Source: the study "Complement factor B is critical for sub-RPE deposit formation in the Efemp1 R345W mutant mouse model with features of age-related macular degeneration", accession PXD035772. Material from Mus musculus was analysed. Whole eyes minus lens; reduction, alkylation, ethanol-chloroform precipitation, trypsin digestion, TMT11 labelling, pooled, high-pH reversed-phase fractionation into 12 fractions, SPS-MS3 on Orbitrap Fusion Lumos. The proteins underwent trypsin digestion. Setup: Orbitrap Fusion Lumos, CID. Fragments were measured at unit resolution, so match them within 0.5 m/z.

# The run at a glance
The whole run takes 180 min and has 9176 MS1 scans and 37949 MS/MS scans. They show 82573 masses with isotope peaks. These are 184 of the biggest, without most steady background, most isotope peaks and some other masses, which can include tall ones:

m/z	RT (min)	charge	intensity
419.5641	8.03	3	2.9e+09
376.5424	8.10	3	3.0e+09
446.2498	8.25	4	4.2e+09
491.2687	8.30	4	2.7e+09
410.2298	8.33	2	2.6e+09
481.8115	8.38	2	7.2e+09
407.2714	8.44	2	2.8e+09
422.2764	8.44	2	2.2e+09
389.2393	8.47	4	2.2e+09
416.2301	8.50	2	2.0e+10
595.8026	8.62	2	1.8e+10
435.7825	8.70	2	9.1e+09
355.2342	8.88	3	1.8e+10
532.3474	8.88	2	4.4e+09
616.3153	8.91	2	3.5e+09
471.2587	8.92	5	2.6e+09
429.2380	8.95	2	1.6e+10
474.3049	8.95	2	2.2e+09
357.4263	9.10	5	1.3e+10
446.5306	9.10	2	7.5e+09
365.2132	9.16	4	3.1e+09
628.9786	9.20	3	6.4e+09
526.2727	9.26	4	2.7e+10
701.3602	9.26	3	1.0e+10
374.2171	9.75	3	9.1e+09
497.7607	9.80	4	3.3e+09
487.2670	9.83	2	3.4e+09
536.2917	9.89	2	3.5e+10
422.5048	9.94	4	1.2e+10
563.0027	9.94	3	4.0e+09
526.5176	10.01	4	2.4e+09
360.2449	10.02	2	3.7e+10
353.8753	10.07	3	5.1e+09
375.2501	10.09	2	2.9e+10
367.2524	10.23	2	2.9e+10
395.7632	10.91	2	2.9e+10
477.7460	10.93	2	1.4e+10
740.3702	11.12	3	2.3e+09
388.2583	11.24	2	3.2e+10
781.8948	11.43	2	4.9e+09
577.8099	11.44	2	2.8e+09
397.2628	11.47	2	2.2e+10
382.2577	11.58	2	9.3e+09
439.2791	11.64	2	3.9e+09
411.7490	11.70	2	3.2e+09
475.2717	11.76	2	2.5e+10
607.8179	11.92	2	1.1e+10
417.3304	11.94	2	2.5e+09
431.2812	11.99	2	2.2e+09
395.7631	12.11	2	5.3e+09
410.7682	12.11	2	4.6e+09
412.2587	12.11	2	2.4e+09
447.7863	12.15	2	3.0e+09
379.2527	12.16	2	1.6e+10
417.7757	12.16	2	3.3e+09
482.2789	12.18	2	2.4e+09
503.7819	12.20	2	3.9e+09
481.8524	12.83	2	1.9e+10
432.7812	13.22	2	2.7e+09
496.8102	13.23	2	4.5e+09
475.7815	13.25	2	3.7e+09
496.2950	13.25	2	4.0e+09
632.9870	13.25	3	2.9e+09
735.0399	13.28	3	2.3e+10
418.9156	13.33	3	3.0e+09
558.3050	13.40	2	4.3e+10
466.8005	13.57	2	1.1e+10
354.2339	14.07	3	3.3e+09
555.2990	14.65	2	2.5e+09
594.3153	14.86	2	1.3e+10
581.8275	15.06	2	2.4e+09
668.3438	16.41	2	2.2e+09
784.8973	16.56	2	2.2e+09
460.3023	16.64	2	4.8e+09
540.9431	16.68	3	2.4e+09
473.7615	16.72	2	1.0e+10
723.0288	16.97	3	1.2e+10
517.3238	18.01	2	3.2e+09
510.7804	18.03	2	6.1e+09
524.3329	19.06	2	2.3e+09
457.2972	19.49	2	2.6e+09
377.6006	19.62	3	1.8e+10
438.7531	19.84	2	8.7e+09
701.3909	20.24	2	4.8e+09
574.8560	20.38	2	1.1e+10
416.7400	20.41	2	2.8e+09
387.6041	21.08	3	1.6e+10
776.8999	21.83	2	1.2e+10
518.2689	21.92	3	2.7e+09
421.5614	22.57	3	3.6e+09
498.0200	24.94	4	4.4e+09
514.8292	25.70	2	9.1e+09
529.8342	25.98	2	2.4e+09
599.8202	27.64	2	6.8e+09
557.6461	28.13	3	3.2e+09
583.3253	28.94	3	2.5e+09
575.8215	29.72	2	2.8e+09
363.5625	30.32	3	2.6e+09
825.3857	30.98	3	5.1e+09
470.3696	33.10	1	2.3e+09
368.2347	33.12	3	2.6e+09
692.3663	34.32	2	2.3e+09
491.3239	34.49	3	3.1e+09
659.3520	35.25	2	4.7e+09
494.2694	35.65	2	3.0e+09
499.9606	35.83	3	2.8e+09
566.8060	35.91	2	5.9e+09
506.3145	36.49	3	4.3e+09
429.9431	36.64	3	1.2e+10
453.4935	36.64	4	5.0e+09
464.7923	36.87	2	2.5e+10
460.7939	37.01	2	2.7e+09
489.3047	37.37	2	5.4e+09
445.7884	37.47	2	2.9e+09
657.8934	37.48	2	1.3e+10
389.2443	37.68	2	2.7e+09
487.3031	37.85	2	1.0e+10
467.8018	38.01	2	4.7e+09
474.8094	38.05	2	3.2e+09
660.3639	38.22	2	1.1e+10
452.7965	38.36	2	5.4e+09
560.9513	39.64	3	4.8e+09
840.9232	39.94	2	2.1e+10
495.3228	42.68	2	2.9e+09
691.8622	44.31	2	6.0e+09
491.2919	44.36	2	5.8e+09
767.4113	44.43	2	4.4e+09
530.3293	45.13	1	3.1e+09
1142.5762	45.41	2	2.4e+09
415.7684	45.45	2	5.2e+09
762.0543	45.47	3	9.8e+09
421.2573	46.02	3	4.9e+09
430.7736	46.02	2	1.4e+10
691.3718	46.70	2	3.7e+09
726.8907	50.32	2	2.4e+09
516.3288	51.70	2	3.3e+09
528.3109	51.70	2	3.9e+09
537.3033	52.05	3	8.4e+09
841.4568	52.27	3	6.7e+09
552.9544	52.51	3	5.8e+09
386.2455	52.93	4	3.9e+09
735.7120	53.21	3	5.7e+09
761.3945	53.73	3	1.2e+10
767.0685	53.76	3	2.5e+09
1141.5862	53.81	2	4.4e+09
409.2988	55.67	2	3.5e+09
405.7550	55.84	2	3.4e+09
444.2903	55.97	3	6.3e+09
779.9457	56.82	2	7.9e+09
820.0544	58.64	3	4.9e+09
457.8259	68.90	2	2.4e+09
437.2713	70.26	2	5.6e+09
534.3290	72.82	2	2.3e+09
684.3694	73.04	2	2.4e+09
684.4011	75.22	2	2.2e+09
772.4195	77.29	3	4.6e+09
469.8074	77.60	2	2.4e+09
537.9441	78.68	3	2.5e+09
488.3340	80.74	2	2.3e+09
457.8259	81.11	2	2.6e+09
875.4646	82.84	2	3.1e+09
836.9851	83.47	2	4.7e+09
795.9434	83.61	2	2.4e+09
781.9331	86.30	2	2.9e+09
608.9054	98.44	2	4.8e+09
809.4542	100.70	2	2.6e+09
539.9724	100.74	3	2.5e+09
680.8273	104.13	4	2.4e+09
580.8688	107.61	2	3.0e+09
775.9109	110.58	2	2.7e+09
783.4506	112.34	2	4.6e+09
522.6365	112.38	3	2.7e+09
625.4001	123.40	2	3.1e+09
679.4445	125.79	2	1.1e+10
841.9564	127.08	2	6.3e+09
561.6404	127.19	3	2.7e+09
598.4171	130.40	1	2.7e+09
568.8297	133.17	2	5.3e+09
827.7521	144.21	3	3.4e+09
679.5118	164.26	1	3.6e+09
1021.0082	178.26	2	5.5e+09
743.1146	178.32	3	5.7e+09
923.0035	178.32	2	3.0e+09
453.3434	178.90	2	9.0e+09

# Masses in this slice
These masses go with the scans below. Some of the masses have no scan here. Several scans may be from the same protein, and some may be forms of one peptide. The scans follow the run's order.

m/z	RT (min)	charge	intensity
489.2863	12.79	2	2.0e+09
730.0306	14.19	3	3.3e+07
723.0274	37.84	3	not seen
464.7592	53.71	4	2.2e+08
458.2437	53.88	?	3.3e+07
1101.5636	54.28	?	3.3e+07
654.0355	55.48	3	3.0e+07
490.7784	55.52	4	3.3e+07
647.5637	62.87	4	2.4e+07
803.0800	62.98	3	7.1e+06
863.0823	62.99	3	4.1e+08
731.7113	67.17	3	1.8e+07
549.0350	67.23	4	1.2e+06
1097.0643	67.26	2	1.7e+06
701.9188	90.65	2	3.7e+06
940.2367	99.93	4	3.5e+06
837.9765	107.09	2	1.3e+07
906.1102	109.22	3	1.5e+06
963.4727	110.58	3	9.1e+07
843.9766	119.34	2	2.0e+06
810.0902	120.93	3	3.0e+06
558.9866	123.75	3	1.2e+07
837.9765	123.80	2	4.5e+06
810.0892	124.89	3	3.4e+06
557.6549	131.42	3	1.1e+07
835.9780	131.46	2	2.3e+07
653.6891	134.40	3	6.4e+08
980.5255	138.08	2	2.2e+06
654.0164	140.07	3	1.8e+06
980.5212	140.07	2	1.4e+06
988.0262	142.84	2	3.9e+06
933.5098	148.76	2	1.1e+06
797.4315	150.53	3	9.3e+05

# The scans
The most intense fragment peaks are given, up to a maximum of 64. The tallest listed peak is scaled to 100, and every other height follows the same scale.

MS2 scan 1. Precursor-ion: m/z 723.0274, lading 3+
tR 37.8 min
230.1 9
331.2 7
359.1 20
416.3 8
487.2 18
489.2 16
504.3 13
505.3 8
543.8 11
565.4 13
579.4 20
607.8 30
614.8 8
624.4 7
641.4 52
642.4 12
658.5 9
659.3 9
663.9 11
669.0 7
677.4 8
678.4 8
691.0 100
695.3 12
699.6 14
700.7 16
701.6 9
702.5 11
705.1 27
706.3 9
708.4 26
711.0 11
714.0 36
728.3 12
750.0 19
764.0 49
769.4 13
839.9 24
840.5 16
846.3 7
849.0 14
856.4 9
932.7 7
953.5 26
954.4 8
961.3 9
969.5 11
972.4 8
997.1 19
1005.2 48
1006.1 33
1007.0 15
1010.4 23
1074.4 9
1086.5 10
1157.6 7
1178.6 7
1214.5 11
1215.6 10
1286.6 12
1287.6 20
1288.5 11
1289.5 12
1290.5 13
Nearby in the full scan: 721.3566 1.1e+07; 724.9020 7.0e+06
Match: [TMT6plex]-SGDRGETGPAGPSGAP[Oxidation]GPAGAR (confidence 70%); [TMT6plex]-SGDRGETGPAGPSGAPGP[Oxidation]AGAR (confidence 5%)
Positional isomers that this scan does not fully resolve.
Annotated peaks for the leading candidate:
| m/z | ion |
|---|---|
| 416.3 | b6++ |
| 489.2 | b3 |
| 543.8 | b9++ |
| 579.4 | b10++ |
| 607.8 | b11++ |
| 624.4 | y7-NH3 |
| 641.4 | y7 |
| 642.4 | y7 M+1 |
| 669.0 | y16++ |
| 691.0 | b13-H2O++ |
| 728.3 | b14++ |
| 764.0 | b15++ |
| 769.4 | y9 |
| 839.9 | y19++ or b17-H2O++ |
| 849.0 | b17++ |
| 856.4 | y10 |
| 953.5 | y11 |
| 954.4 | y11 M+1 |
| 961.3 | b20++ |
| 997.1 | b21++ |
| 1010.4 | y12 |
| 1086.5 | b9 |
| 1157.6 | b10 |
| 1178.6 | y14 |
| 1214.5 | b11 |
| 1215.6 | b11 M+1 |

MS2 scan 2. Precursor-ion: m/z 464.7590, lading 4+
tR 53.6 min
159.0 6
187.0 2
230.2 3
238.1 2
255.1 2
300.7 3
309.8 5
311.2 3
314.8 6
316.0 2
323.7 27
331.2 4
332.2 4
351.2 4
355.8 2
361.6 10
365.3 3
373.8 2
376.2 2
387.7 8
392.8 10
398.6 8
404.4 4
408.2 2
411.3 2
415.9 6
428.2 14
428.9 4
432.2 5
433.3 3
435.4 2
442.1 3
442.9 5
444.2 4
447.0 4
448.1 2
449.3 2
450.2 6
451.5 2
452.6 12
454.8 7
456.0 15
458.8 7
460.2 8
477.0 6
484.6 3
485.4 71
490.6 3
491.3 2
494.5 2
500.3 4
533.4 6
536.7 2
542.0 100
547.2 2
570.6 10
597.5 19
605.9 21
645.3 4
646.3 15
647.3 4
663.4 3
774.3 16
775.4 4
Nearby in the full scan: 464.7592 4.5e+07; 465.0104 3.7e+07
Match: [TMT6plex]-TEWQLNAHRDK[TMT6plex] (confidence 99%)
Annotated peaks:
| m/z | ion |
|---|---|
| 159.0 | W immonium |
| 323.7 | b3++ or y6+++ |
| 331.2 | b1 |
| 361.6 | y7+++ |
| 376.2 | y1 |
| 392.8 | y4++ |
| 428.2 | y5++ |
| 432.2 | a2 |
| 456.0 | b9+++ |
| 460.2 | b2 |
| 485.4 | y6++ |
| 491.3 | y2 |
| 542.0 | y7++ |
| 646.3 | b3 |
| 774.3 | b4 |
| 775.4 | b4 M+1 |

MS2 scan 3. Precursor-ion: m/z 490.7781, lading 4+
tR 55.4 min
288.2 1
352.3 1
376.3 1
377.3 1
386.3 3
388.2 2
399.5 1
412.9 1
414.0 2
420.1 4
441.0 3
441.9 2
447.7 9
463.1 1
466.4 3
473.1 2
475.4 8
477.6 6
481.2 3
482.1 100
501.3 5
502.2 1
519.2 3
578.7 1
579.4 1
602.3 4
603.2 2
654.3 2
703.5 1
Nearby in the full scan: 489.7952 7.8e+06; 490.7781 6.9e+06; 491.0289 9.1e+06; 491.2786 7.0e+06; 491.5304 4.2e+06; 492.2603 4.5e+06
Match: [TMT6plex]-HHALSVGPQTTTLNVR (confidence 90%)
Annotated peaks:
| m/z | ion |
|---|---|
| 447.7 | b11-H2O+++ |
| 501.3 | y4 |
| 502.2 | y4 M+1 |
| 602.3 | y5 |
| 603.2 | y5 M+1 |

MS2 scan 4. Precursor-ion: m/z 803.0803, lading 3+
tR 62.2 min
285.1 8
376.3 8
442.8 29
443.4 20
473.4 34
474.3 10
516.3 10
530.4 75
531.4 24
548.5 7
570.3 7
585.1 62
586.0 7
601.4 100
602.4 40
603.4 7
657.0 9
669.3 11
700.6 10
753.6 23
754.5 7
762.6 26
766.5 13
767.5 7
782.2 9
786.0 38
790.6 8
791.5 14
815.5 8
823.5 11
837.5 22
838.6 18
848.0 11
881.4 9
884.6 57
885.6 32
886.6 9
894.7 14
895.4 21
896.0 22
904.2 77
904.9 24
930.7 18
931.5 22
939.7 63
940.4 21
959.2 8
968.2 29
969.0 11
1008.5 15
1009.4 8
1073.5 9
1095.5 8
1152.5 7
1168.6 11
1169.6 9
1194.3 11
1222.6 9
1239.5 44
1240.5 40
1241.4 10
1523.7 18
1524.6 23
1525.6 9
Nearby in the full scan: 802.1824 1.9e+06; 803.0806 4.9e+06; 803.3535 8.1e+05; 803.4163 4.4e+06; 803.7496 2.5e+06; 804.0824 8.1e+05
Match: [TMT6plex]-DGPP[Oxidation]GPAGNSGSP[Oxidation]GNP[Oxidation]GIAGPK[TMT6plex] (confidence 70%)
Annotated peaks:
| m/z | ion |
|---|---|
| 376.3 | y1 |
| 442.8 | y7++ |
| 473.4 | y2 |
| 474.3 | y2 M+1 |
| 530.4 | y3 |
| 531.4 | y3 M+1 |
| 548.5 | b10++ |
| 585.1 | y10++ |
| 601.4 | y4 |
| 602.4 | y4 M+1 |
| 657.0 | y12++ |
| 669.3 | b5 |
| 700.6 | y13++ |
| 753.6 | b15-H2O++ or y6-H2O |
| 762.6 | b15++ |
| 766.5 | b6 |
| 767.5 | b6 M+1 |
| 786.0 | y15++ |
| 837.5 | b7 |
| 884.6 | y7 |
| 885.6 | y7 M+1 |
| 904.2 | b18++ |
| 930.7 | b19-H2O++ |
| 939.7 | b19++ |
| 959.2 | b20-H2O++ |
| 968.2 | b20++ |
| 1008.5 | b9 |
| 1009.4 | b9 M+1 |
| 1095.5 | b10 |
| 1152.5 | b11 |
| 1168.6 | y10 |
| 1169.6 | y10 M+1 |
| 1222.6 | b12-NH3 |
| 1239.5 | b12 |
| 1240.5 | b12 M+1 |
| 1523.7 | b15 |

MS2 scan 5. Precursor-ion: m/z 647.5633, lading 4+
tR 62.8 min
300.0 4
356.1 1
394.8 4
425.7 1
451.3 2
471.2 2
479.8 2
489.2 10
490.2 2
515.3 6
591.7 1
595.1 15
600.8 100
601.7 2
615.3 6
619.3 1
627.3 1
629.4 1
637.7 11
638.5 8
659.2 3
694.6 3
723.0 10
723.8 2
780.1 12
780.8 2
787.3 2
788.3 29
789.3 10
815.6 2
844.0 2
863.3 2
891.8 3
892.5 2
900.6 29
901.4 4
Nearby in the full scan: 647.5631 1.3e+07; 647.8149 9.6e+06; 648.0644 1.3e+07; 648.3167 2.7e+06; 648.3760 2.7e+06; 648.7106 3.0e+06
Match: [TMT6plex]-DGSP[Oxidation]GEP[Oxidation]GANGLP[Oxidation]GAAGERGPSGFR (confidence 30%); [TMT6plex]-DGSP[Oxidation]GEP[Oxidation]GANGLPGAAGERGP[Oxidation]SGFR (confidence 5%)
Positional isomers that this scan does not fully resolve.
Annotated peaks for the leading candidate:
| m/z | ion |
|---|---|
| 471.2 | b3-H2O |
| 489.2 | b3 |
| 490.2 | b3 M+1 |
| 600.8 | y19+++ or b11++ |
| 637.7 | y13++ |
| 659.2 | b5 |
| 723.0 | y15++ |
| 780.1 | y16++ |
| 788.3 | b6 |
| 789.3 | b6 M+1 |
| 844.0 | y18++ |
| 900.6 | y19++ |

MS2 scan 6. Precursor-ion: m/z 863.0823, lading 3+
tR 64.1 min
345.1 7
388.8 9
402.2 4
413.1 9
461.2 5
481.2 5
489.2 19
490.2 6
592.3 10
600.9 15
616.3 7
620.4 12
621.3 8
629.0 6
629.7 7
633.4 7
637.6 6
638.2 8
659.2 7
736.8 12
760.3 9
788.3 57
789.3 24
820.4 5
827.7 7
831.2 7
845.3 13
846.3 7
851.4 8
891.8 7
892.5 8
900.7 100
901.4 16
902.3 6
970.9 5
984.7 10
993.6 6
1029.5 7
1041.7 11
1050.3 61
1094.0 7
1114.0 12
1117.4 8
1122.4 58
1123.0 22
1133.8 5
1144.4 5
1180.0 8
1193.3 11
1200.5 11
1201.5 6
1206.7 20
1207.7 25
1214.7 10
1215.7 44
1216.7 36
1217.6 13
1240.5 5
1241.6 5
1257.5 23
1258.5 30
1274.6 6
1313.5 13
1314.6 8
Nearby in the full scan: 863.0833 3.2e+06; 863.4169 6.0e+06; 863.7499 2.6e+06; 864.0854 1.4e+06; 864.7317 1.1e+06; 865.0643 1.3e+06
Match: [TMT6plex]-DGSP[Oxidation]GEP[Oxidation]GANGLP[Oxidation]GAAGERGPSGFR (confidence 75%)
Annotated peaks:
| m/z | ion |
|---|---|
| 345.1 | b1 |
| 388.8 | y7++ |
| 402.2 | b2 |
| 461.2 | a3 |
| 489.2 | b3 |
| 490.2 | b3 M+1 |
| 600.9 | y19+++ or b11++ |
| 620.4 | y6 |
| 659.2 | b5 |
| 760.3 | a6 |
| 788.3 | b6 |
| 789.3 | b6 M+1 |
| 900.7 | y19++ |
| 984.7 | b19++ or y21-H2O++ |
| 993.6 | y21++ |
| 1029.5 | b9 |
| 1050.3 | y22++ |
| 1122.4 | y24++ |
| 1133.8 | b23++ |
| 1200.5 | b11 |
| 1201.5 | b11 M+1 |
| 1257.5 | y13-NH3 |
| 1274.6 | y13 |
| 1313.5 | b12 |
| 1314.6 | b12 M+1 |

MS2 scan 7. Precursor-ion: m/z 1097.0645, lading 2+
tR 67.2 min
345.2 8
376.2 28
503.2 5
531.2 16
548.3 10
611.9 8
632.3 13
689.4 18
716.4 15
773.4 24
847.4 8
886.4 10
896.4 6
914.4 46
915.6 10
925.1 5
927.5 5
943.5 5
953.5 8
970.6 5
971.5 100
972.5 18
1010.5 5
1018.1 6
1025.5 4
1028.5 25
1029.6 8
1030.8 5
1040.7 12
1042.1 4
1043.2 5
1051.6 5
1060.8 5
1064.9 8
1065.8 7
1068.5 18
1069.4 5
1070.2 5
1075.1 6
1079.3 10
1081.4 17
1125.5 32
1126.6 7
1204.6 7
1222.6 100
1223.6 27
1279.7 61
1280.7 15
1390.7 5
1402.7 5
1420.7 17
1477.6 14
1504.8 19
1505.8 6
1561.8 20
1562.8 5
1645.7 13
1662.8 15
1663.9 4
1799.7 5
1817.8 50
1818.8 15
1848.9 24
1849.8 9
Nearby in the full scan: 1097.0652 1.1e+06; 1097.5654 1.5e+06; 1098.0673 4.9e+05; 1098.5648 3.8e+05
Match: [TMT6plex]-N[Deamidated]GETGPQGPPGPTGPAGDK[TMT6plex] (confidence 98%)
Annotated peaks:
| m/z | ion |
|---|---|
| 345.2 | b1 |
| 376.2 | y1 |
| 503.2 | a3 |
| 531.2 | b3 |
| 548.3 | y3 |
| 611.9 | y11++ |
| 632.3 | b4 |
| 689.4 | b5 |
| 716.4 | y5 |
| 773.4 | y6 |
| 886.4 | a7 |
| 896.4 | b7-H2O |
| 914.4 | b7 |
| 915.6 | b7 M+1 |
| 925.1 | y18++ |
| 943.5 | a8 |
| 971.5 | y8 or b8 |
| 1010.5 | y9-H2O |
| 1028.5 | y9 |
| 1029.6 | y9 M+1 |
| 1051.6 | b9-NH3 |
| 1068.5 | b9 |
| 1069.4 | b9 M+1 |
| 1125.5 | y10 |
| 1126.6 | y10 M+1 |
| 1222.6 | y11 |
| 1223.6 | y11 M+1 |
| 1279.7 | y12 |
| 1280.7 | y12 M+1 |
| 1390.7 | y13-NH3 |
| 1402.7 | b13-H2O |
| 1420.7 | b13 |
| 1477.6 | b14 |
| 1504.8 | y14 |
| 1505.8 | y14 M+1 |
| 1561.8 | y15 |
| 1562.8 | y15 M+1 |
| 1645.7 | b16 |
| 1662.8 | y16 |
| 1663.9 | y16 M+1 |
| 1799.7 | b18-H2O |
| 1817.8 | b18 |
| 1818.8 | b18 M+1 |
| 1848.9 | y18 |
| 1849.8 | y18 M+1 |

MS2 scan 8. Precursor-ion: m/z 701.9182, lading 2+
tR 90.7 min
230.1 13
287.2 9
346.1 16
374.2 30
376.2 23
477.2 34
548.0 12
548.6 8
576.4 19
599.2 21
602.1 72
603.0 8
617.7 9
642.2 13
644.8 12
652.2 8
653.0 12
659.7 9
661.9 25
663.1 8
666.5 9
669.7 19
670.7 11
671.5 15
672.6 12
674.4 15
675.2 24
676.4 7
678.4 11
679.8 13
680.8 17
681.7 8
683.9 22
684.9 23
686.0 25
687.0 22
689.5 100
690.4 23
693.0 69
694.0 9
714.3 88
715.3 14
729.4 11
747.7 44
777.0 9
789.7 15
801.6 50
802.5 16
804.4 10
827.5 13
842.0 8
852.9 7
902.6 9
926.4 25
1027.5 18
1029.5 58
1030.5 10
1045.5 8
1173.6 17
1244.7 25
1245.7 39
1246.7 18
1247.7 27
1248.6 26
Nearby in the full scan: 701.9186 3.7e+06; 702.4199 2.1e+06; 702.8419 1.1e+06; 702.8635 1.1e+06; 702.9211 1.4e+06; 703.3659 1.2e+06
Match: [TMT6plex]-GSPQN[Deamidated]LVTK[TMT6plex] (confidence 99%)
Annotated peaks:
| m/z | ion |
|---|---|
| 287.2 | b1 |
| 346.1 | a2 |
| 374.2 | b2 |
| 376.2 | y1 |
| 477.2 | y2 |
| 576.4 | y3 |
| 599.2 | b4 |
| 689.5 | y4 |
| 690.4 | y4 M+1 |
| 693.0 | parent-H2O++ |
| 714.3 | b5 |
| 715.3 | b5 M+1 |
| 804.4 | y5 |
| 827.5 | b6 |
| 926.4 | b7 |
| 1027.5 | b8 |
| 1029.5 | y7 |
| 1030.5 | y7 M+1 |

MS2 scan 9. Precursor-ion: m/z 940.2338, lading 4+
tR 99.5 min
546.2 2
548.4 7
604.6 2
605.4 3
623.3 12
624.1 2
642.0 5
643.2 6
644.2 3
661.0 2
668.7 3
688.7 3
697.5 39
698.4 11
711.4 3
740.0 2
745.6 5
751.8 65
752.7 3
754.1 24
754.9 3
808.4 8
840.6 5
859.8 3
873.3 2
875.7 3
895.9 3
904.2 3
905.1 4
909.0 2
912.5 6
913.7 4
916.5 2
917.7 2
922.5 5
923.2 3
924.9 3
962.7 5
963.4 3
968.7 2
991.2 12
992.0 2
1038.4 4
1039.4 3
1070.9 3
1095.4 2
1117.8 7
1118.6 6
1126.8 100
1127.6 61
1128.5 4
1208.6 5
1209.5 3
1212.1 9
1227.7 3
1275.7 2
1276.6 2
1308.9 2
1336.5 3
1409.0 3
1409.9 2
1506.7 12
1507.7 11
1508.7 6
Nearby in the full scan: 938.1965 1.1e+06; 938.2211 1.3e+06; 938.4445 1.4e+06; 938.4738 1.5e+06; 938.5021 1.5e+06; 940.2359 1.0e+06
Match: [TMT6plex]-GDSGPP[Oxidation]GPQGLQGIP[Oxidation]GTGGPP[Oxidation]GENGK[TMT6plex]P[Oxidation]GEP[Oxidation]GPK[TMT6plex] (confidence 25%)
Annotated peaks:
| m/z | ion |
|---|---|
| 546.2 | b4 |
| 697.5 | b13++ |
| 751.8 | y19+++ |
| 754.1 | b14++ |
| 991.2 | y16++ |
| 1038.4 | b9 |
| 1039.4 | b9 M+1 |
| 1095.4 | b10 |
| 1126.8 | y19++ |
| 1208.6 | b11 |
| 1209.5 | b11 M+1 |
| 1212.1 | y21++ |
| 1275.7 | y22++ |
| 1336.5 | b12 |
| 1506.7 | b14 |
| 1507.7 | b14 M+1 |

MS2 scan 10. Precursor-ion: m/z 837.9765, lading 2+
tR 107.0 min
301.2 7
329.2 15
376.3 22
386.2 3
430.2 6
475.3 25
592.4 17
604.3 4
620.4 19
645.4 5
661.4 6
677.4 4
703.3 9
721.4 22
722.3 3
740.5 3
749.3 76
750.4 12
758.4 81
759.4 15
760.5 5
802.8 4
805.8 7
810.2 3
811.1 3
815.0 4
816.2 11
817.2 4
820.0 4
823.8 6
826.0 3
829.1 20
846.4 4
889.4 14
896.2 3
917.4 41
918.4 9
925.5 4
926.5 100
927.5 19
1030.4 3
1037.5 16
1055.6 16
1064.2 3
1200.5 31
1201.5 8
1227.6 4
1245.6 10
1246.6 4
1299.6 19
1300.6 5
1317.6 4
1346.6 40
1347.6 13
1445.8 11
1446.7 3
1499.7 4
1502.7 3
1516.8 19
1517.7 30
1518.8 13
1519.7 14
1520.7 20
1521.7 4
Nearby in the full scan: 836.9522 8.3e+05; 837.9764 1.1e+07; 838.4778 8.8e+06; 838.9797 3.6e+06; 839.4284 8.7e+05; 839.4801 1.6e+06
Match: [TMT6plex]-VTW[Trp->Kynurenin]EPAPGEVK[TMT6plex] (confidence 90%)
Annotated peaks:
| m/z | ion |
|---|---|
| 301.2 | a1 |
| 329.2 | b1 |
| 376.3 | y1 |
| 430.2 | b2 |
| 475.3 | y2 |
| 592.4 | a3 |
| 604.3 | y3 |
| 620.4 | b3 |
| 661.4 | y4 |
| 721.4 | a4 |
| 749.3 | b4 |
| 750.4 | b4 M+1 |
| 758.4 | y5 |
| 759.4 | y5 M+1 |
| 829.1 | parent-H2O++ |
| 846.4 | b5 |
| 889.4 | a6 |
| 917.4 | b6 |
| 918.4 | b6 M+1 |
| 926.5 | y7 |
| 927.5 | y7 M+1 |
| 1037.5 | y8-H2O |
| 1055.6 | y8 |
| 1200.5 | b9 |
| 1201.5 | b9 M+1 |
| 1227.6 | y9-H2O |
| 1245.6 | y9 |
| 1246.6 | y9 M+1 |
| 1299.6 | b10 |
| 1300.6 | b10 M+1 |
| 1346.6 | y10 |
| 1347.6 | y10 M+1 |

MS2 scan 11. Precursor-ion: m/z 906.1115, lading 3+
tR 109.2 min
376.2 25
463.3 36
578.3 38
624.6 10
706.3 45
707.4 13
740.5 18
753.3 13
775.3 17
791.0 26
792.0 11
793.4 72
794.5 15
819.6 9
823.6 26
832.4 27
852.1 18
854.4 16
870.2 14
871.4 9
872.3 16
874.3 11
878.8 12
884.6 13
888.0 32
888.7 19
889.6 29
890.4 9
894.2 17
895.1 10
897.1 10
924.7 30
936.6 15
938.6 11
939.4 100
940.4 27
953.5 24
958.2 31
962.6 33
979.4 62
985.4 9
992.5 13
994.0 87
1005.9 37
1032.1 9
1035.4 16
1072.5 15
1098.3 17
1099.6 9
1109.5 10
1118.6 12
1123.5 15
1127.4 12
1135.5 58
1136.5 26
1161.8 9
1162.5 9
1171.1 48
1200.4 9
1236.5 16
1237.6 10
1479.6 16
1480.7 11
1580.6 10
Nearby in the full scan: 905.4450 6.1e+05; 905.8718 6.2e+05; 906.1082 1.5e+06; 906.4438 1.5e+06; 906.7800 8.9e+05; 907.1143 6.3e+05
Match: [TMT6plex]-YSSGEGEPVTGDATTELSQDSK[TMT6plex] (confidence 99%)
Annotated peaks:
| m/z | ion |
|---|---|
| 376.2 | y1 |
| 463.3 | y2 |
| 578.3 | y3 |
| 706.3 | y4 |
| 707.4 | y4 M+1 |
| 740.5 | b13++ |
| 753.3 | b5 |
| 791.0 | b14++ |
| 793.4 | y5 |
| 794.5 | y5 M+1 |
| 889.6 | y15++ |
| 897.1 | b16-H2O++ |
| 939.4 | b7 |
| 940.4 | b7 M+1 |
| 953.5 | b17-H2O++ |
| 962.6 | b17++ |
| 1005.9 | b18++ |
| 1035.4 | y7 |
| 1118.6 | b20-H2O++ or y8-H2O |
| 1127.4 | b20++ |
| 1135.5 | b9 |
| 1171.1 | b21++ |
| 1236.5 | b10 |
| 1237.6 | y9 |
| 1479.6 | b13 |
| 1580.6 | b14 |

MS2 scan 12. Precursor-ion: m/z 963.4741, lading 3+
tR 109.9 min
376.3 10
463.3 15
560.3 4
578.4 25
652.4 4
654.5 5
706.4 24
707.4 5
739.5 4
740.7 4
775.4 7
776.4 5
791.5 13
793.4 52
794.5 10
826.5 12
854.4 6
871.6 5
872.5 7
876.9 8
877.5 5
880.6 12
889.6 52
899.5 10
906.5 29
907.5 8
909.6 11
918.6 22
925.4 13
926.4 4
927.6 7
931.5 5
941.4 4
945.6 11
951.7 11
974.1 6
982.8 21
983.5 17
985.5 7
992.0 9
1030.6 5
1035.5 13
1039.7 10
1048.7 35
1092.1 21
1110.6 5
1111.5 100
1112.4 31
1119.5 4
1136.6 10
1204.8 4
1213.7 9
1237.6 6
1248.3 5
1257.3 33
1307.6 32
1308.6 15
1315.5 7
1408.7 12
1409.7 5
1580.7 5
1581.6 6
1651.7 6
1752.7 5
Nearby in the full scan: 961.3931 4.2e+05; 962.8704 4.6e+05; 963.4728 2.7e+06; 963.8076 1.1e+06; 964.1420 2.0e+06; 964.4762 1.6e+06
Relative to scan 11, this peptide measures about 172.09 Da heavier. Recurring here: scan 11's y1, y2, y3, y4, y5, y7, y9 and y15++. Moved by the same mass: scan 11's b5 to 925.4 (b7 here), b7 to 1111.5 (b9 here), b9 to 1307.6 (b11 here), b10 to 1408.7 (b12 here), b13 to 1651.7 (b15 here).
Match: [TMT6plex]-ATYSSGEGEPVTGDATTELSQDSK[TMT6plex] (confidence 99%)
Annotated peaks:
| m/z | ion |
|---|---|
| 376.3 | y1 |
| 463.3 | y2 |
| 560.3 | y3-H2O |
| 578.4 | y3 |
| 652.4 | b4 |
| 706.4 | y4 |
| 707.4 | y4 M+1 |
| 739.5 | b5 |
| 775.4 | y5-H2O |
| 791.5 | y13++ |
| 793.4 | y5 |
| 794.5 | y5 M+1 |
| 826.5 | b15++ |
| 876.9 | b16++ |
| 880.6 | y15-H2O++ |
| 889.6 | y15++ |
| 906.5 | y6 |
| 918.6 | b17-H2O++ |
| 925.4 | b7 |
| 926.4 | b7 M+1 |
| 927.6 | b17++ |
| 992.0 | b18++ |
| 1035.5 | y7 |
| 1039.7 | b19-H2O++ |
| 1048.7 | b19++ |
| 1092.1 | b20++ |
| 1111.5 | b9 |
| 1112.4 | b9 M+1 |
| 1136.6 | y8 |
| 1204.8 | b22-H2O++ |
| 1213.7 | b22++ |
| 1237.6 | y9 |
| 1248.3 | b23-H2O++ |
| 1257.3 | b23++ |
| 1307.6 | b11 |
| 1308.6 | b11 M+1 |
| 1408.7 | b12 |
| 1409.7 | b12 M+1 |
| 1580.7 | b14 |
| 1651.7 | b15 |
| 1752.7 | b16 |

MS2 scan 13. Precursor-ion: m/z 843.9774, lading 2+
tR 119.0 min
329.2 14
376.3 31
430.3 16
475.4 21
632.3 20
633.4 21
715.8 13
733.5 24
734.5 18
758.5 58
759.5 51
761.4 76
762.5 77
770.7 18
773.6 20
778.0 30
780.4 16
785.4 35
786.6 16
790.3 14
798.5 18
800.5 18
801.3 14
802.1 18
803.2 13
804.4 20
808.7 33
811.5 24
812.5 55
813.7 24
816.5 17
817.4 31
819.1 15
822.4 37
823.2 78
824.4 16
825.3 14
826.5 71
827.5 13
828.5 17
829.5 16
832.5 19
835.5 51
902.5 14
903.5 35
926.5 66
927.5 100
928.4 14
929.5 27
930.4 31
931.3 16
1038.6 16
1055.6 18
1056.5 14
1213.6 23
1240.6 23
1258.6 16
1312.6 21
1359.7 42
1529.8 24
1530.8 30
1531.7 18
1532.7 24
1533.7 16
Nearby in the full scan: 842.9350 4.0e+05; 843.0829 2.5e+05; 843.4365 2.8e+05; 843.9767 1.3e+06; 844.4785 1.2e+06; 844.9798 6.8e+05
Relative to scan 10, the neutral mass is about 12.00 Da heavier. Recurring here: that scan's b1, b2, y1, y2, y5, y7 and y8. Shifted by that mass: scan 10's b3 to 632.3, b4 to 761.4, b6 to 929.5.
Match: [TMT6plex]-VTW[Oxidation]EPAPGEVK[TMT6plex] (confidence 90%)
Annotated peaks:
| m/z | ion |
|---|---|
| 329.2 | b1 |
| 376.3 | y1 |
| 430.3 | b2 |
| 475.4 | y2 |
| 632.3 | b3 |
| 733.5 | a4 |
| 758.5 | y5 |
| 761.4 | b4 |
| 811.5 | y6-H2O |
| 829.5 | y6 |
| 926.5 | y7 |
| 929.5 | b6 |
| 1038.6 | y8-NH3 |
| 1055.6 | y8 |
| 1056.5 | y8 M+1 |

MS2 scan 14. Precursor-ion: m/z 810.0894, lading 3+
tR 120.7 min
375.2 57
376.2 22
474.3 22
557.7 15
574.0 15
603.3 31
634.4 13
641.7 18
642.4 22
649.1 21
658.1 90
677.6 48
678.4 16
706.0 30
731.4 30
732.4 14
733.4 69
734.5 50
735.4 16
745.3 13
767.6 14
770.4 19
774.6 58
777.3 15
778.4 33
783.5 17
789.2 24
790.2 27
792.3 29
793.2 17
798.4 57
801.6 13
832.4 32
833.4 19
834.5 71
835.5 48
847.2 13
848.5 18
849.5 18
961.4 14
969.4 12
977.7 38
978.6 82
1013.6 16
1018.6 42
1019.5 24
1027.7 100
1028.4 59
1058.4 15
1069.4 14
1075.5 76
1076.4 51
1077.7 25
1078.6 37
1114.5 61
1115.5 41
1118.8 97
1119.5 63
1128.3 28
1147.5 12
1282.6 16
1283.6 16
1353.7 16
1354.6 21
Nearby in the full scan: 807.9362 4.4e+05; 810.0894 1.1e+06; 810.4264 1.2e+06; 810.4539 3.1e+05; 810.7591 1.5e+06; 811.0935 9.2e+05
Match: unknown

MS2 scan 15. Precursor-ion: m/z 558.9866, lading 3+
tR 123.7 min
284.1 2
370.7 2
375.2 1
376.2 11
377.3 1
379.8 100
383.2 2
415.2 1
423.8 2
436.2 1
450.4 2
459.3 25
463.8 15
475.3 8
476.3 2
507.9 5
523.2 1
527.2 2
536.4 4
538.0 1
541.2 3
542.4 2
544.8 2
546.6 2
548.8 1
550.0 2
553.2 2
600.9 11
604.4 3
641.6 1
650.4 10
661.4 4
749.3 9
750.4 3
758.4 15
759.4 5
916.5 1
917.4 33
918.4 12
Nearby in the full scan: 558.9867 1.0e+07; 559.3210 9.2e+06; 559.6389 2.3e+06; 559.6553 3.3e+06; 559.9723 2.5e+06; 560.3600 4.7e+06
Same neutral mass as scan 10, in a different charge state, but 17 min later. Recurring here: that scan's b4, b6, y1, y2, y3, y4 and y5.
Match: [TMT6plex]-VTW[Trp->Kynurenin]EPAPGEVK[TMT6plex] (confidence 85%)
Annotated peaks:
| m/z | ion |
|---|---|
| 370.7 | y5-H2O++ |
| 376.2 | y1 |
| 377.3 | y1 M+1 |
| 379.8 | y5++ |
| 423.8 | b5++ |
| 459.3 | b6++ |
| 463.8 | y7++ |
| 475.3 | y2 |
| 476.3 | y2 M+1 |
| 507.9 | b7++ |
| 536.4 | b8++ |
| 600.9 | b9++ |
| 604.4 | y3 |
| 650.4 | b10++ |
| 661.4 | y4 |
| 749.3 | b4 |
| 750.4 | b4 M+1 |
| 758.4 | y5 |
| 759.4 | y5 M+1 |
| 917.4 | b6 |
| 918.4 | b6 M+1 |

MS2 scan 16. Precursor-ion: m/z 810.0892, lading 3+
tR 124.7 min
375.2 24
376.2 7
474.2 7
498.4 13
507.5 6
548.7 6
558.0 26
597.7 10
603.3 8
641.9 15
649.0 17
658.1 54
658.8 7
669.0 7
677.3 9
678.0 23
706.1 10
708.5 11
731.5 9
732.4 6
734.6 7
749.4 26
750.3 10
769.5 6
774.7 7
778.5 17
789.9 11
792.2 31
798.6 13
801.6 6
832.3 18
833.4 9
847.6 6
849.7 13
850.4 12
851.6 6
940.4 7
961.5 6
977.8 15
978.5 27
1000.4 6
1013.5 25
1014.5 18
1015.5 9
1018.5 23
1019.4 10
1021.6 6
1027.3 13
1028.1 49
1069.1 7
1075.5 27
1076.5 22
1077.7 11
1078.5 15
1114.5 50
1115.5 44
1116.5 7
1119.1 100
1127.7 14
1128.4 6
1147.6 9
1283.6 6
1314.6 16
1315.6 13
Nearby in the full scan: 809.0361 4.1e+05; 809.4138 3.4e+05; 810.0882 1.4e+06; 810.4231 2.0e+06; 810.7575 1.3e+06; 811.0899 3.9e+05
Match: no reliable match

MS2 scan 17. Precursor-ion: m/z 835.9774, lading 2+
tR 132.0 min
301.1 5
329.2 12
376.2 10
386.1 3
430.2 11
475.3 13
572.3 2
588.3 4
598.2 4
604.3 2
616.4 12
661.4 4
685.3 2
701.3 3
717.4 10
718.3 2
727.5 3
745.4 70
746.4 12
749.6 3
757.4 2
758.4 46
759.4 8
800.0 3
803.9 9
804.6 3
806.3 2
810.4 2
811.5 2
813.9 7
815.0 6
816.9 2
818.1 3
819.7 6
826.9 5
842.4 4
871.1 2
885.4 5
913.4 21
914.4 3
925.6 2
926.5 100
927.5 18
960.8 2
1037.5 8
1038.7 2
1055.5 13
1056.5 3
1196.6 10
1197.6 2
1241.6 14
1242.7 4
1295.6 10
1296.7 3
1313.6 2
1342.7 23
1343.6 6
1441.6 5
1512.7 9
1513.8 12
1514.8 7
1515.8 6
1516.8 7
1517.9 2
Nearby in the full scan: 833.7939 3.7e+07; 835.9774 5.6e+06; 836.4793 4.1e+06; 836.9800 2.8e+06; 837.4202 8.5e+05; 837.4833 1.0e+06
Against scan 15, the neutral mass is about 4.00 Da lighter. The peaks in common include scan 15's y1, y2, y3, y4 and y5. Moved by the same mass: that scan's b4 to 745.4, b6 to 913.4.
Match: [TMT6plex]-VTWEPAPGEVK[TMT6plex] (confidence 99%)
Annotated peaks:
| m/z | ion |
|---|---|
| 301.1 | a1 |
| 329.2 | b1 |
| 376.2 | y1 |
| 430.2 | b2 |
| 475.3 | y2 |
| 588.3 | a3 |
| 598.2 | b3-H2O |
| 604.3 | y3 |
| 616.4 | b3 |
| 661.4 | y4 |
| 717.4 | a4 |
| 745.4 | b4 |
| 746.4 | b4 M+1 |
| 758.4 | y5 |
| 759.4 | y5 M+1 |
| 811.5 | y6-H2O |
| 826.9 | parent-H2O++ |
| 842.4 | b5 |
| 885.4 | a6 |
| 913.4 | b6 |
| 914.4 | b6 M+1 |
| 926.5 | y7 |
| 927.5 | y7 M+1 |
| 1037.5 | y8-H2O |
| 1055.5 | y8 |
| 1056.5 | y8 M+1 |
| 1196.6 | b9 |
| 1197.6 | b9 M+1 |
| 1241.6 | y9 |
| 1242.7 | y9 M+1 |
| 1295.6 | b10 |
| 1296.7 | b10 M+1 |
| 1342.7 | y10 |
| 1343.6 | y10 M+1 |

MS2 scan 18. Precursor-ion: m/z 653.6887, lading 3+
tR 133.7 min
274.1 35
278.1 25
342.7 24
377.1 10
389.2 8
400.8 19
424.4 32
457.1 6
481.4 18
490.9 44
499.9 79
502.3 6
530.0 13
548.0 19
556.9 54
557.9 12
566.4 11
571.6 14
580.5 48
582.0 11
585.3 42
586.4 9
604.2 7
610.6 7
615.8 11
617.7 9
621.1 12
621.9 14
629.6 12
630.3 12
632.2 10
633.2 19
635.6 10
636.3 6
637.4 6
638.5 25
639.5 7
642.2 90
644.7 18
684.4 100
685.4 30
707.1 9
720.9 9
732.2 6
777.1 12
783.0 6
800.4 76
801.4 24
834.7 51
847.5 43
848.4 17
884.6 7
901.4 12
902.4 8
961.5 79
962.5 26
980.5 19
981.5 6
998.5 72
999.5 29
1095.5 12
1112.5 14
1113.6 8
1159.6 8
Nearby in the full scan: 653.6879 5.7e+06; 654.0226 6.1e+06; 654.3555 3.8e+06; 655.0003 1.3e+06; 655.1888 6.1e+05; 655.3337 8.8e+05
Match: [TMT6plex]-NIQVYNPTPNSLDVR (confidence 99%)
Annotated peaks:
| m/z | ion |
|---|---|
| 274.1 | y2 |
| 389.2 | y3 |
| 400.8 | y7++ |
| 424.4 | b5++ |
| 481.4 | b6++ |
| 499.9 | y9++ |
| 502.3 | y4 |
| 530.0 | b7++ |
| 556.9 | y10++ |
| 580.5 | b8++ |
| 585.3 | b3 |
| 586.4 | b3 M+1 |
| 638.5 | y11++ |
| 684.4 | b4 |
| 685.4 | b4 M+1 |
| 800.4 | y7 |
| 801.4 | y7 M+1 |
| 834.7 | b13-H2O++ |
| 847.5 | b5 |
| 848.4 | b5 M+1 |
| 901.4 | y8 |
| 902.4 | y8 M+1 |
| 961.5 | b6 |
| 962.5 | b6 M+1 |
| 980.5 | y9-H2O |
| 998.5 | y9 |
| 999.5 | y9 M+1 |
| 1112.5 | y10 |
| 1113.6 | y10 M+1 |
| 1159.6 | b8 |

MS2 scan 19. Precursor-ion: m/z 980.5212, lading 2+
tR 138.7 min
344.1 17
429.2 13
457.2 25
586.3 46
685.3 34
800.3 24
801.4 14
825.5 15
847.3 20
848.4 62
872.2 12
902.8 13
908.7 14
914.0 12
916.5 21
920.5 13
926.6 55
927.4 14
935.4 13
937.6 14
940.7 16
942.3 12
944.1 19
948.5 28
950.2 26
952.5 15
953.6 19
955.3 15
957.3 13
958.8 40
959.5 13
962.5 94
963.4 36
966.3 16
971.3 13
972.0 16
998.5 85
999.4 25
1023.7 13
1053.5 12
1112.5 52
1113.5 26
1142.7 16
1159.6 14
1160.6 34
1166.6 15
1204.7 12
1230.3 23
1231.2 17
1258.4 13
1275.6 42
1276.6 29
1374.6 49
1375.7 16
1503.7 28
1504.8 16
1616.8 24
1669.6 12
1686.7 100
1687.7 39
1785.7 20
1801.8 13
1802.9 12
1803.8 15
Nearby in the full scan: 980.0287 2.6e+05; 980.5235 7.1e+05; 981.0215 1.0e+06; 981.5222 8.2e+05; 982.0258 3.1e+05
Against scan 18, the neutral mass is about 0.98 Da heavier. Recurring here: scan 18's y7, y9 and y10.
Match: [TMT6plex]-NIQ[Deamidated]VYNPTPNSLDVR (confidence 98%)
Annotated peaks:
| m/z | ion |
|---|---|
| 344.1 | b1 |
| 429.2 | a2 |
| 457.2 | b2 |
| 586.3 | b3 |
| 685.3 | b4 |
| 800.3 | y7 |
| 801.4 | y7 M+1 |
| 848.4 | b5 |
| 962.5 | b6 |
| 963.4 | b6 M+1 |
| 971.3 | parent-H2O++ |
| 998.5 | y9 |
| 999.4 | y9 M+1 |
| 1112.5 | y10 |
| 1113.5 | y10 M+1 |
| 1160.6 | b8 |
| 1275.6 | y11 |
| 1276.6 | y11 M+1 |
| 1374.6 | y12 |
| 1375.7 | y12 M+1 |
| 1503.7 | y13 |
| 1504.8 | y13 M+1 |
| 1616.8 | y14 |
| 1686.7 | b13 |
| 1687.7 | b13 M+1 |

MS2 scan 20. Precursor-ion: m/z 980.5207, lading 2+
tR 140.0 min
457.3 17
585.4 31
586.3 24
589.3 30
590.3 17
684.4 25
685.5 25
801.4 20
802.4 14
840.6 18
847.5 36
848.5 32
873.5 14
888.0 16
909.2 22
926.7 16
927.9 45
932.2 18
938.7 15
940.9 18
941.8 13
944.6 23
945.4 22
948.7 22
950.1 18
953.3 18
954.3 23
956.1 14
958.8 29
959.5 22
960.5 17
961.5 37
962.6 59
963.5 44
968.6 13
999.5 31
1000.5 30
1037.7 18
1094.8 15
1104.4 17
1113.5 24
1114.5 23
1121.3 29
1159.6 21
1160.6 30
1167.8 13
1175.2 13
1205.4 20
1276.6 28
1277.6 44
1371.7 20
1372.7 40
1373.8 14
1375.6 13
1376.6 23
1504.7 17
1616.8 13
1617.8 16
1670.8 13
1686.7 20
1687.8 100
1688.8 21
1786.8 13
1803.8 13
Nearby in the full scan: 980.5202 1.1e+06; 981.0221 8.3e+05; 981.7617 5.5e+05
Same precursor as scan 19. A modification may sit on another residue here, which would move the fragments between the two sites. Recurring here: that scan's b2, b13 and y14.
Match: [TMT6plex]-NIQVYNPTPN[Deamidated]SLDVR (confidence 98%)
Annotated peaks:
| m/z | ion |
|---|---|
| 457.3 | b2 |
| 585.4 | b3 |
| 589.3 | y5 |
| 684.4 | b4 |
| 801.4 | y7 |
| 847.5 | b5 |
| 944.6 | b6-NH3 |
| 961.5 | b6 |
| 999.5 | y9 |
| 1113.5 | y10 |
| 1159.6 | b8 |
| 1276.6 | y11 |
| 1371.7 | b10 |
| 1375.6 | y12 |
| 1616.8 | y14 |
| 1617.8 | y14 M+1 |
| 1686.7 | b13 |

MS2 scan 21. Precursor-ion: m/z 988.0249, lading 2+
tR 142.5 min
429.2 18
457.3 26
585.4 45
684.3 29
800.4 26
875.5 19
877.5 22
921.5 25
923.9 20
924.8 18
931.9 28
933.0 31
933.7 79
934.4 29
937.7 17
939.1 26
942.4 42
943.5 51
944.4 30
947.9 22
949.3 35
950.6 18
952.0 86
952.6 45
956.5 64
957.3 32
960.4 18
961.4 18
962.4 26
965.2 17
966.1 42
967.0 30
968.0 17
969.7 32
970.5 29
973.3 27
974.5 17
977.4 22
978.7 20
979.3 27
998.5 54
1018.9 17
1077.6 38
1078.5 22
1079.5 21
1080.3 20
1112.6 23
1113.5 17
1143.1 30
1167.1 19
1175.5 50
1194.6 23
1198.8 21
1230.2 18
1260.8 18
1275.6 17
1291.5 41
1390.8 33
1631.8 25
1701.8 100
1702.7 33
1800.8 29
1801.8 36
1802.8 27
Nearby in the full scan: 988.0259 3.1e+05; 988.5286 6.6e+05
Match: no peptide assigned

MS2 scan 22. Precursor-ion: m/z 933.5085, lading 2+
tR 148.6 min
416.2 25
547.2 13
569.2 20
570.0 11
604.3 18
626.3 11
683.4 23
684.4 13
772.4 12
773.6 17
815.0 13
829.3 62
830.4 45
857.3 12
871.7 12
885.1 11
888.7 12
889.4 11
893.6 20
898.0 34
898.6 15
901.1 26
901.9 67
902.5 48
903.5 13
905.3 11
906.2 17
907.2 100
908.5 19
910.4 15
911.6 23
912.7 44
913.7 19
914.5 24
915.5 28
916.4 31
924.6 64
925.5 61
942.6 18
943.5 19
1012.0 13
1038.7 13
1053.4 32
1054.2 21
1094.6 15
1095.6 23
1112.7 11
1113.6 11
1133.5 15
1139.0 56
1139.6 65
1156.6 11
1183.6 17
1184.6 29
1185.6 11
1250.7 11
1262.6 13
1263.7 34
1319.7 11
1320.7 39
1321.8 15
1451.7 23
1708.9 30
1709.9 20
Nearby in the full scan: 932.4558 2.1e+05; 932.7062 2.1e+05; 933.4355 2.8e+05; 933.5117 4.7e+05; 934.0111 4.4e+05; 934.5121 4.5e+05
Match: [TMT6plex]-GEMGPAGIP[Oxidation]GAPGLIGAR (confidence 40%)
Annotated peaks:
| m/z | ion |
|---|---|
| 416.2 | b2 or y4 |
| 547.2 | b3 |
| 604.3 | b4 |
| 683.4 | y7 |
| 684.4 | y7 M+1 |
| 772.4 | b6 |
| 829.3 | b7 |
| 914.5 | a8 |
| 942.6 | b8 |
| 1094.6 | y12 |
| 1183.6 | b11 |
| 1262.6 | y14 or b12-H2O |
| 1319.7 | y15 |

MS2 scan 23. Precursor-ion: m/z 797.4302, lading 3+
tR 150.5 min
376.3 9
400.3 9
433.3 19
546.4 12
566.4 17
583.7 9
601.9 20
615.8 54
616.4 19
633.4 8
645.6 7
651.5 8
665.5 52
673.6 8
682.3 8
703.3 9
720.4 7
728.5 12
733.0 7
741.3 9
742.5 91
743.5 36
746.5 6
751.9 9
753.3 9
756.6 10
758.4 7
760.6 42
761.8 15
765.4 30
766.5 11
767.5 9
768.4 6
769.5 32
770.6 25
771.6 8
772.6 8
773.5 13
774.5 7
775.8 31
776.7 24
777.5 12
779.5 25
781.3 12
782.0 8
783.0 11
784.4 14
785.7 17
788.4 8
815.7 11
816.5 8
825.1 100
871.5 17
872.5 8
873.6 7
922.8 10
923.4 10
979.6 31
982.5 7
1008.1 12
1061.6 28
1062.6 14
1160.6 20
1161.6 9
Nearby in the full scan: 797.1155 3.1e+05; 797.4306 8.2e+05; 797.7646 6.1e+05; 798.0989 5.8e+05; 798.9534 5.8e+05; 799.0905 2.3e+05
Match: [TMT6plex]-DVTHSTM[Oxidation]NVVW[Trp->Kynurenin]EPVLGK[TMT6plex] (confidence 75%); [TMT6plex]-DVTH[Oxidation]STMNVVW[Trp->Kynurenin]EPVLGK[TMT6plex] (confidence 15%)
Positional isomers that this scan does not fully resolve.
Annotated peaks for the leading candidate:
| m/z | ion |
|---|---|
| 376.3 | y1 |
| 433.3 | y2 |
| 546.4 | y3 |
| 566.4 | b8++ |
| 615.8 | b9++ |
| 645.6 | y4 |
| 665.5 | b10++ |
| 682.3 | b4 |
| 741.3 | a5 |
| 742.5 | y5 |
| 743.5 | y5 M+1 |
| 760.6 | b11++ |
| 769.5 | b5 |
| 825.1 | b12++ |
| 871.5 | y6 |
| 872.5 | y6 M+1 |
| 923.4 | y14++ or b14++ |
| 979.6 | b15++ |
| 1008.1 | b16++ |
| 1061.6 | y7 |
| 1062.6 | y7 M+1 |
| 1160.6 | y8 |
| 1161.6 | y8 M+1 |

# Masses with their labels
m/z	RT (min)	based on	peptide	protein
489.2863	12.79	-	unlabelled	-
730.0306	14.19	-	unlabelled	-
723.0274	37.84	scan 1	[TMT6plex]-SGDRGETGPAGPSGAP[Oxidation]GPAGAR (uncertain)	Col3a1, if the peptide is right
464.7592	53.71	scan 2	[TMT6plex]-TEWQLNAHRDK[TMT6plex]	Col12a1
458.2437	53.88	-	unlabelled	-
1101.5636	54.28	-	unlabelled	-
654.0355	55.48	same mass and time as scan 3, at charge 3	[TMT6plex]-HHALSVGPQTTTLNVR	Col12a1
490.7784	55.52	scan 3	[TMT6plex]-HHALSVGPQTTTLNVR	Col12a1
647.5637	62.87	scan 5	[TMT6plex]-DGSP[Oxidation]GEP[Oxidation]GANGLP[Oxidation]GAAGERGPSGFR (only a guess)	Col3a1, if the peptide is right
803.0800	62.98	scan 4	[TMT6plex]-DGPP[Oxidation]GPAGNSGSP[Oxidation]GNP[Oxidation]GIAGPK[TMT6plex] (uncertain)	Col3a1, if the peptide is right
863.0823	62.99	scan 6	[TMT6plex]-DGSP[Oxidation]GEP[Oxidation]GANGLP[Oxidation]GAAGERGPSGFR (uncertain)	Col3a1, if the peptide is right
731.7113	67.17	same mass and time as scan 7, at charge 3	[TMT6plex]-N[Deamidated]GETGPQGPPGPTGPAGDK[TMT6plex]	Col3a1
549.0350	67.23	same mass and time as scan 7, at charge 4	[TMT6plex]-N[Deamidated]GETGPQGPPGPTGPAGDK[TMT6plex]	Col3a1
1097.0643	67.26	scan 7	[TMT6plex]-N[Deamidated]GETGPQGPPGPTGPAGDK[TMT6plex]	Col3a1
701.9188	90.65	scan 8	[TMT6plex]-GSPQN[Deamidated]LVTK[TMT6plex]	Col12a1
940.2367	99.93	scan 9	[TMT6plex]-GDSGPP[Oxidation]GPQGLQGIP[Oxidation]GTGGPP[Oxidation]GENGK[TMT6plex]P[Oxidation]GEP[Oxidation]GPK[TMT6plex] (only a guess)	Col3a1, if the peptide is right
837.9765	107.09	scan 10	[TMT6plex]-VTW[Trp->Kynurenin]EPAPGEVK[TMT6plex]	Col12a1
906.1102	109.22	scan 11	[TMT6plex]-YSSGEGEPVTGDATTELSQDSK[TMT6plex]	Col12a1
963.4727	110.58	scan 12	[TMT6plex]-ATYSSGEGEPVTGDATTELSQDSK[TMT6plex]	Col12a1
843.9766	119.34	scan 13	[TMT6plex]-VTW[Oxidation]EPAPGEVK[TMT6plex]	Col12a1
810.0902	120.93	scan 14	unlabelled	-
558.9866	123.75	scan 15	[TMT6plex]-VTW[Trp->Kynurenin]EPAPGEVK[TMT6plex]	Col12a1
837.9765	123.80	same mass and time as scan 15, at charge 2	[TMT6plex]-VTW[Trp->Kynurenin]EPAPGEVK[TMT6plex]	Col12a1
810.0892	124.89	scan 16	unlabelled	-
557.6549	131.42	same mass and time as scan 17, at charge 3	[TMT6plex]-VTWEPAPGEVK[TMT6plex]	Col12a1
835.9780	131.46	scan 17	[TMT6plex]-VTWEPAPGEVK[TMT6plex]	Col12a1
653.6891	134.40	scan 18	[TMT6plex]-NIQVYNPTPNSLDVR	Col12a1
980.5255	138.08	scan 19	[TMT6plex]-NIQ[Deamidated]VYNPTPNSLDVR	Col12a1
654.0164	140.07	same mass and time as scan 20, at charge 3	[TMT6plex]-NIQVYNPTPN[Deamidated]SLDVR	Col12a1
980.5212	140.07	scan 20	[TMT6plex]-NIQVYNPTPN[Deamidated]SLDVR	Col12a1
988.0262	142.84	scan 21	unlabelled	-
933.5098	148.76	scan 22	[TMT6plex]-GEMGPAGIP[Oxidation]GAPGLIGAR (only a guess)	Col3a1, if the peptide is right
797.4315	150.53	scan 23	[TMT6plex]-DVTHSTM[Oxidation]NVVW[Trp->Kynurenin]EPVLGK[TMT6plex] (site uncertain)	Col12a1

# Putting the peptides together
- Scans 2, 3, 8, 10, 11, 12, 13, 15, 17, 18, 19, 20 and 23: 8 peptides of Collagen alpha-1(XII) chain (Col12a1, Q60847). These scans cover residues 377-392, 906-914, 977-1000, 1105-1115, 1249-1259, 1576-1592 and 1941-1955 of its 3120 residues.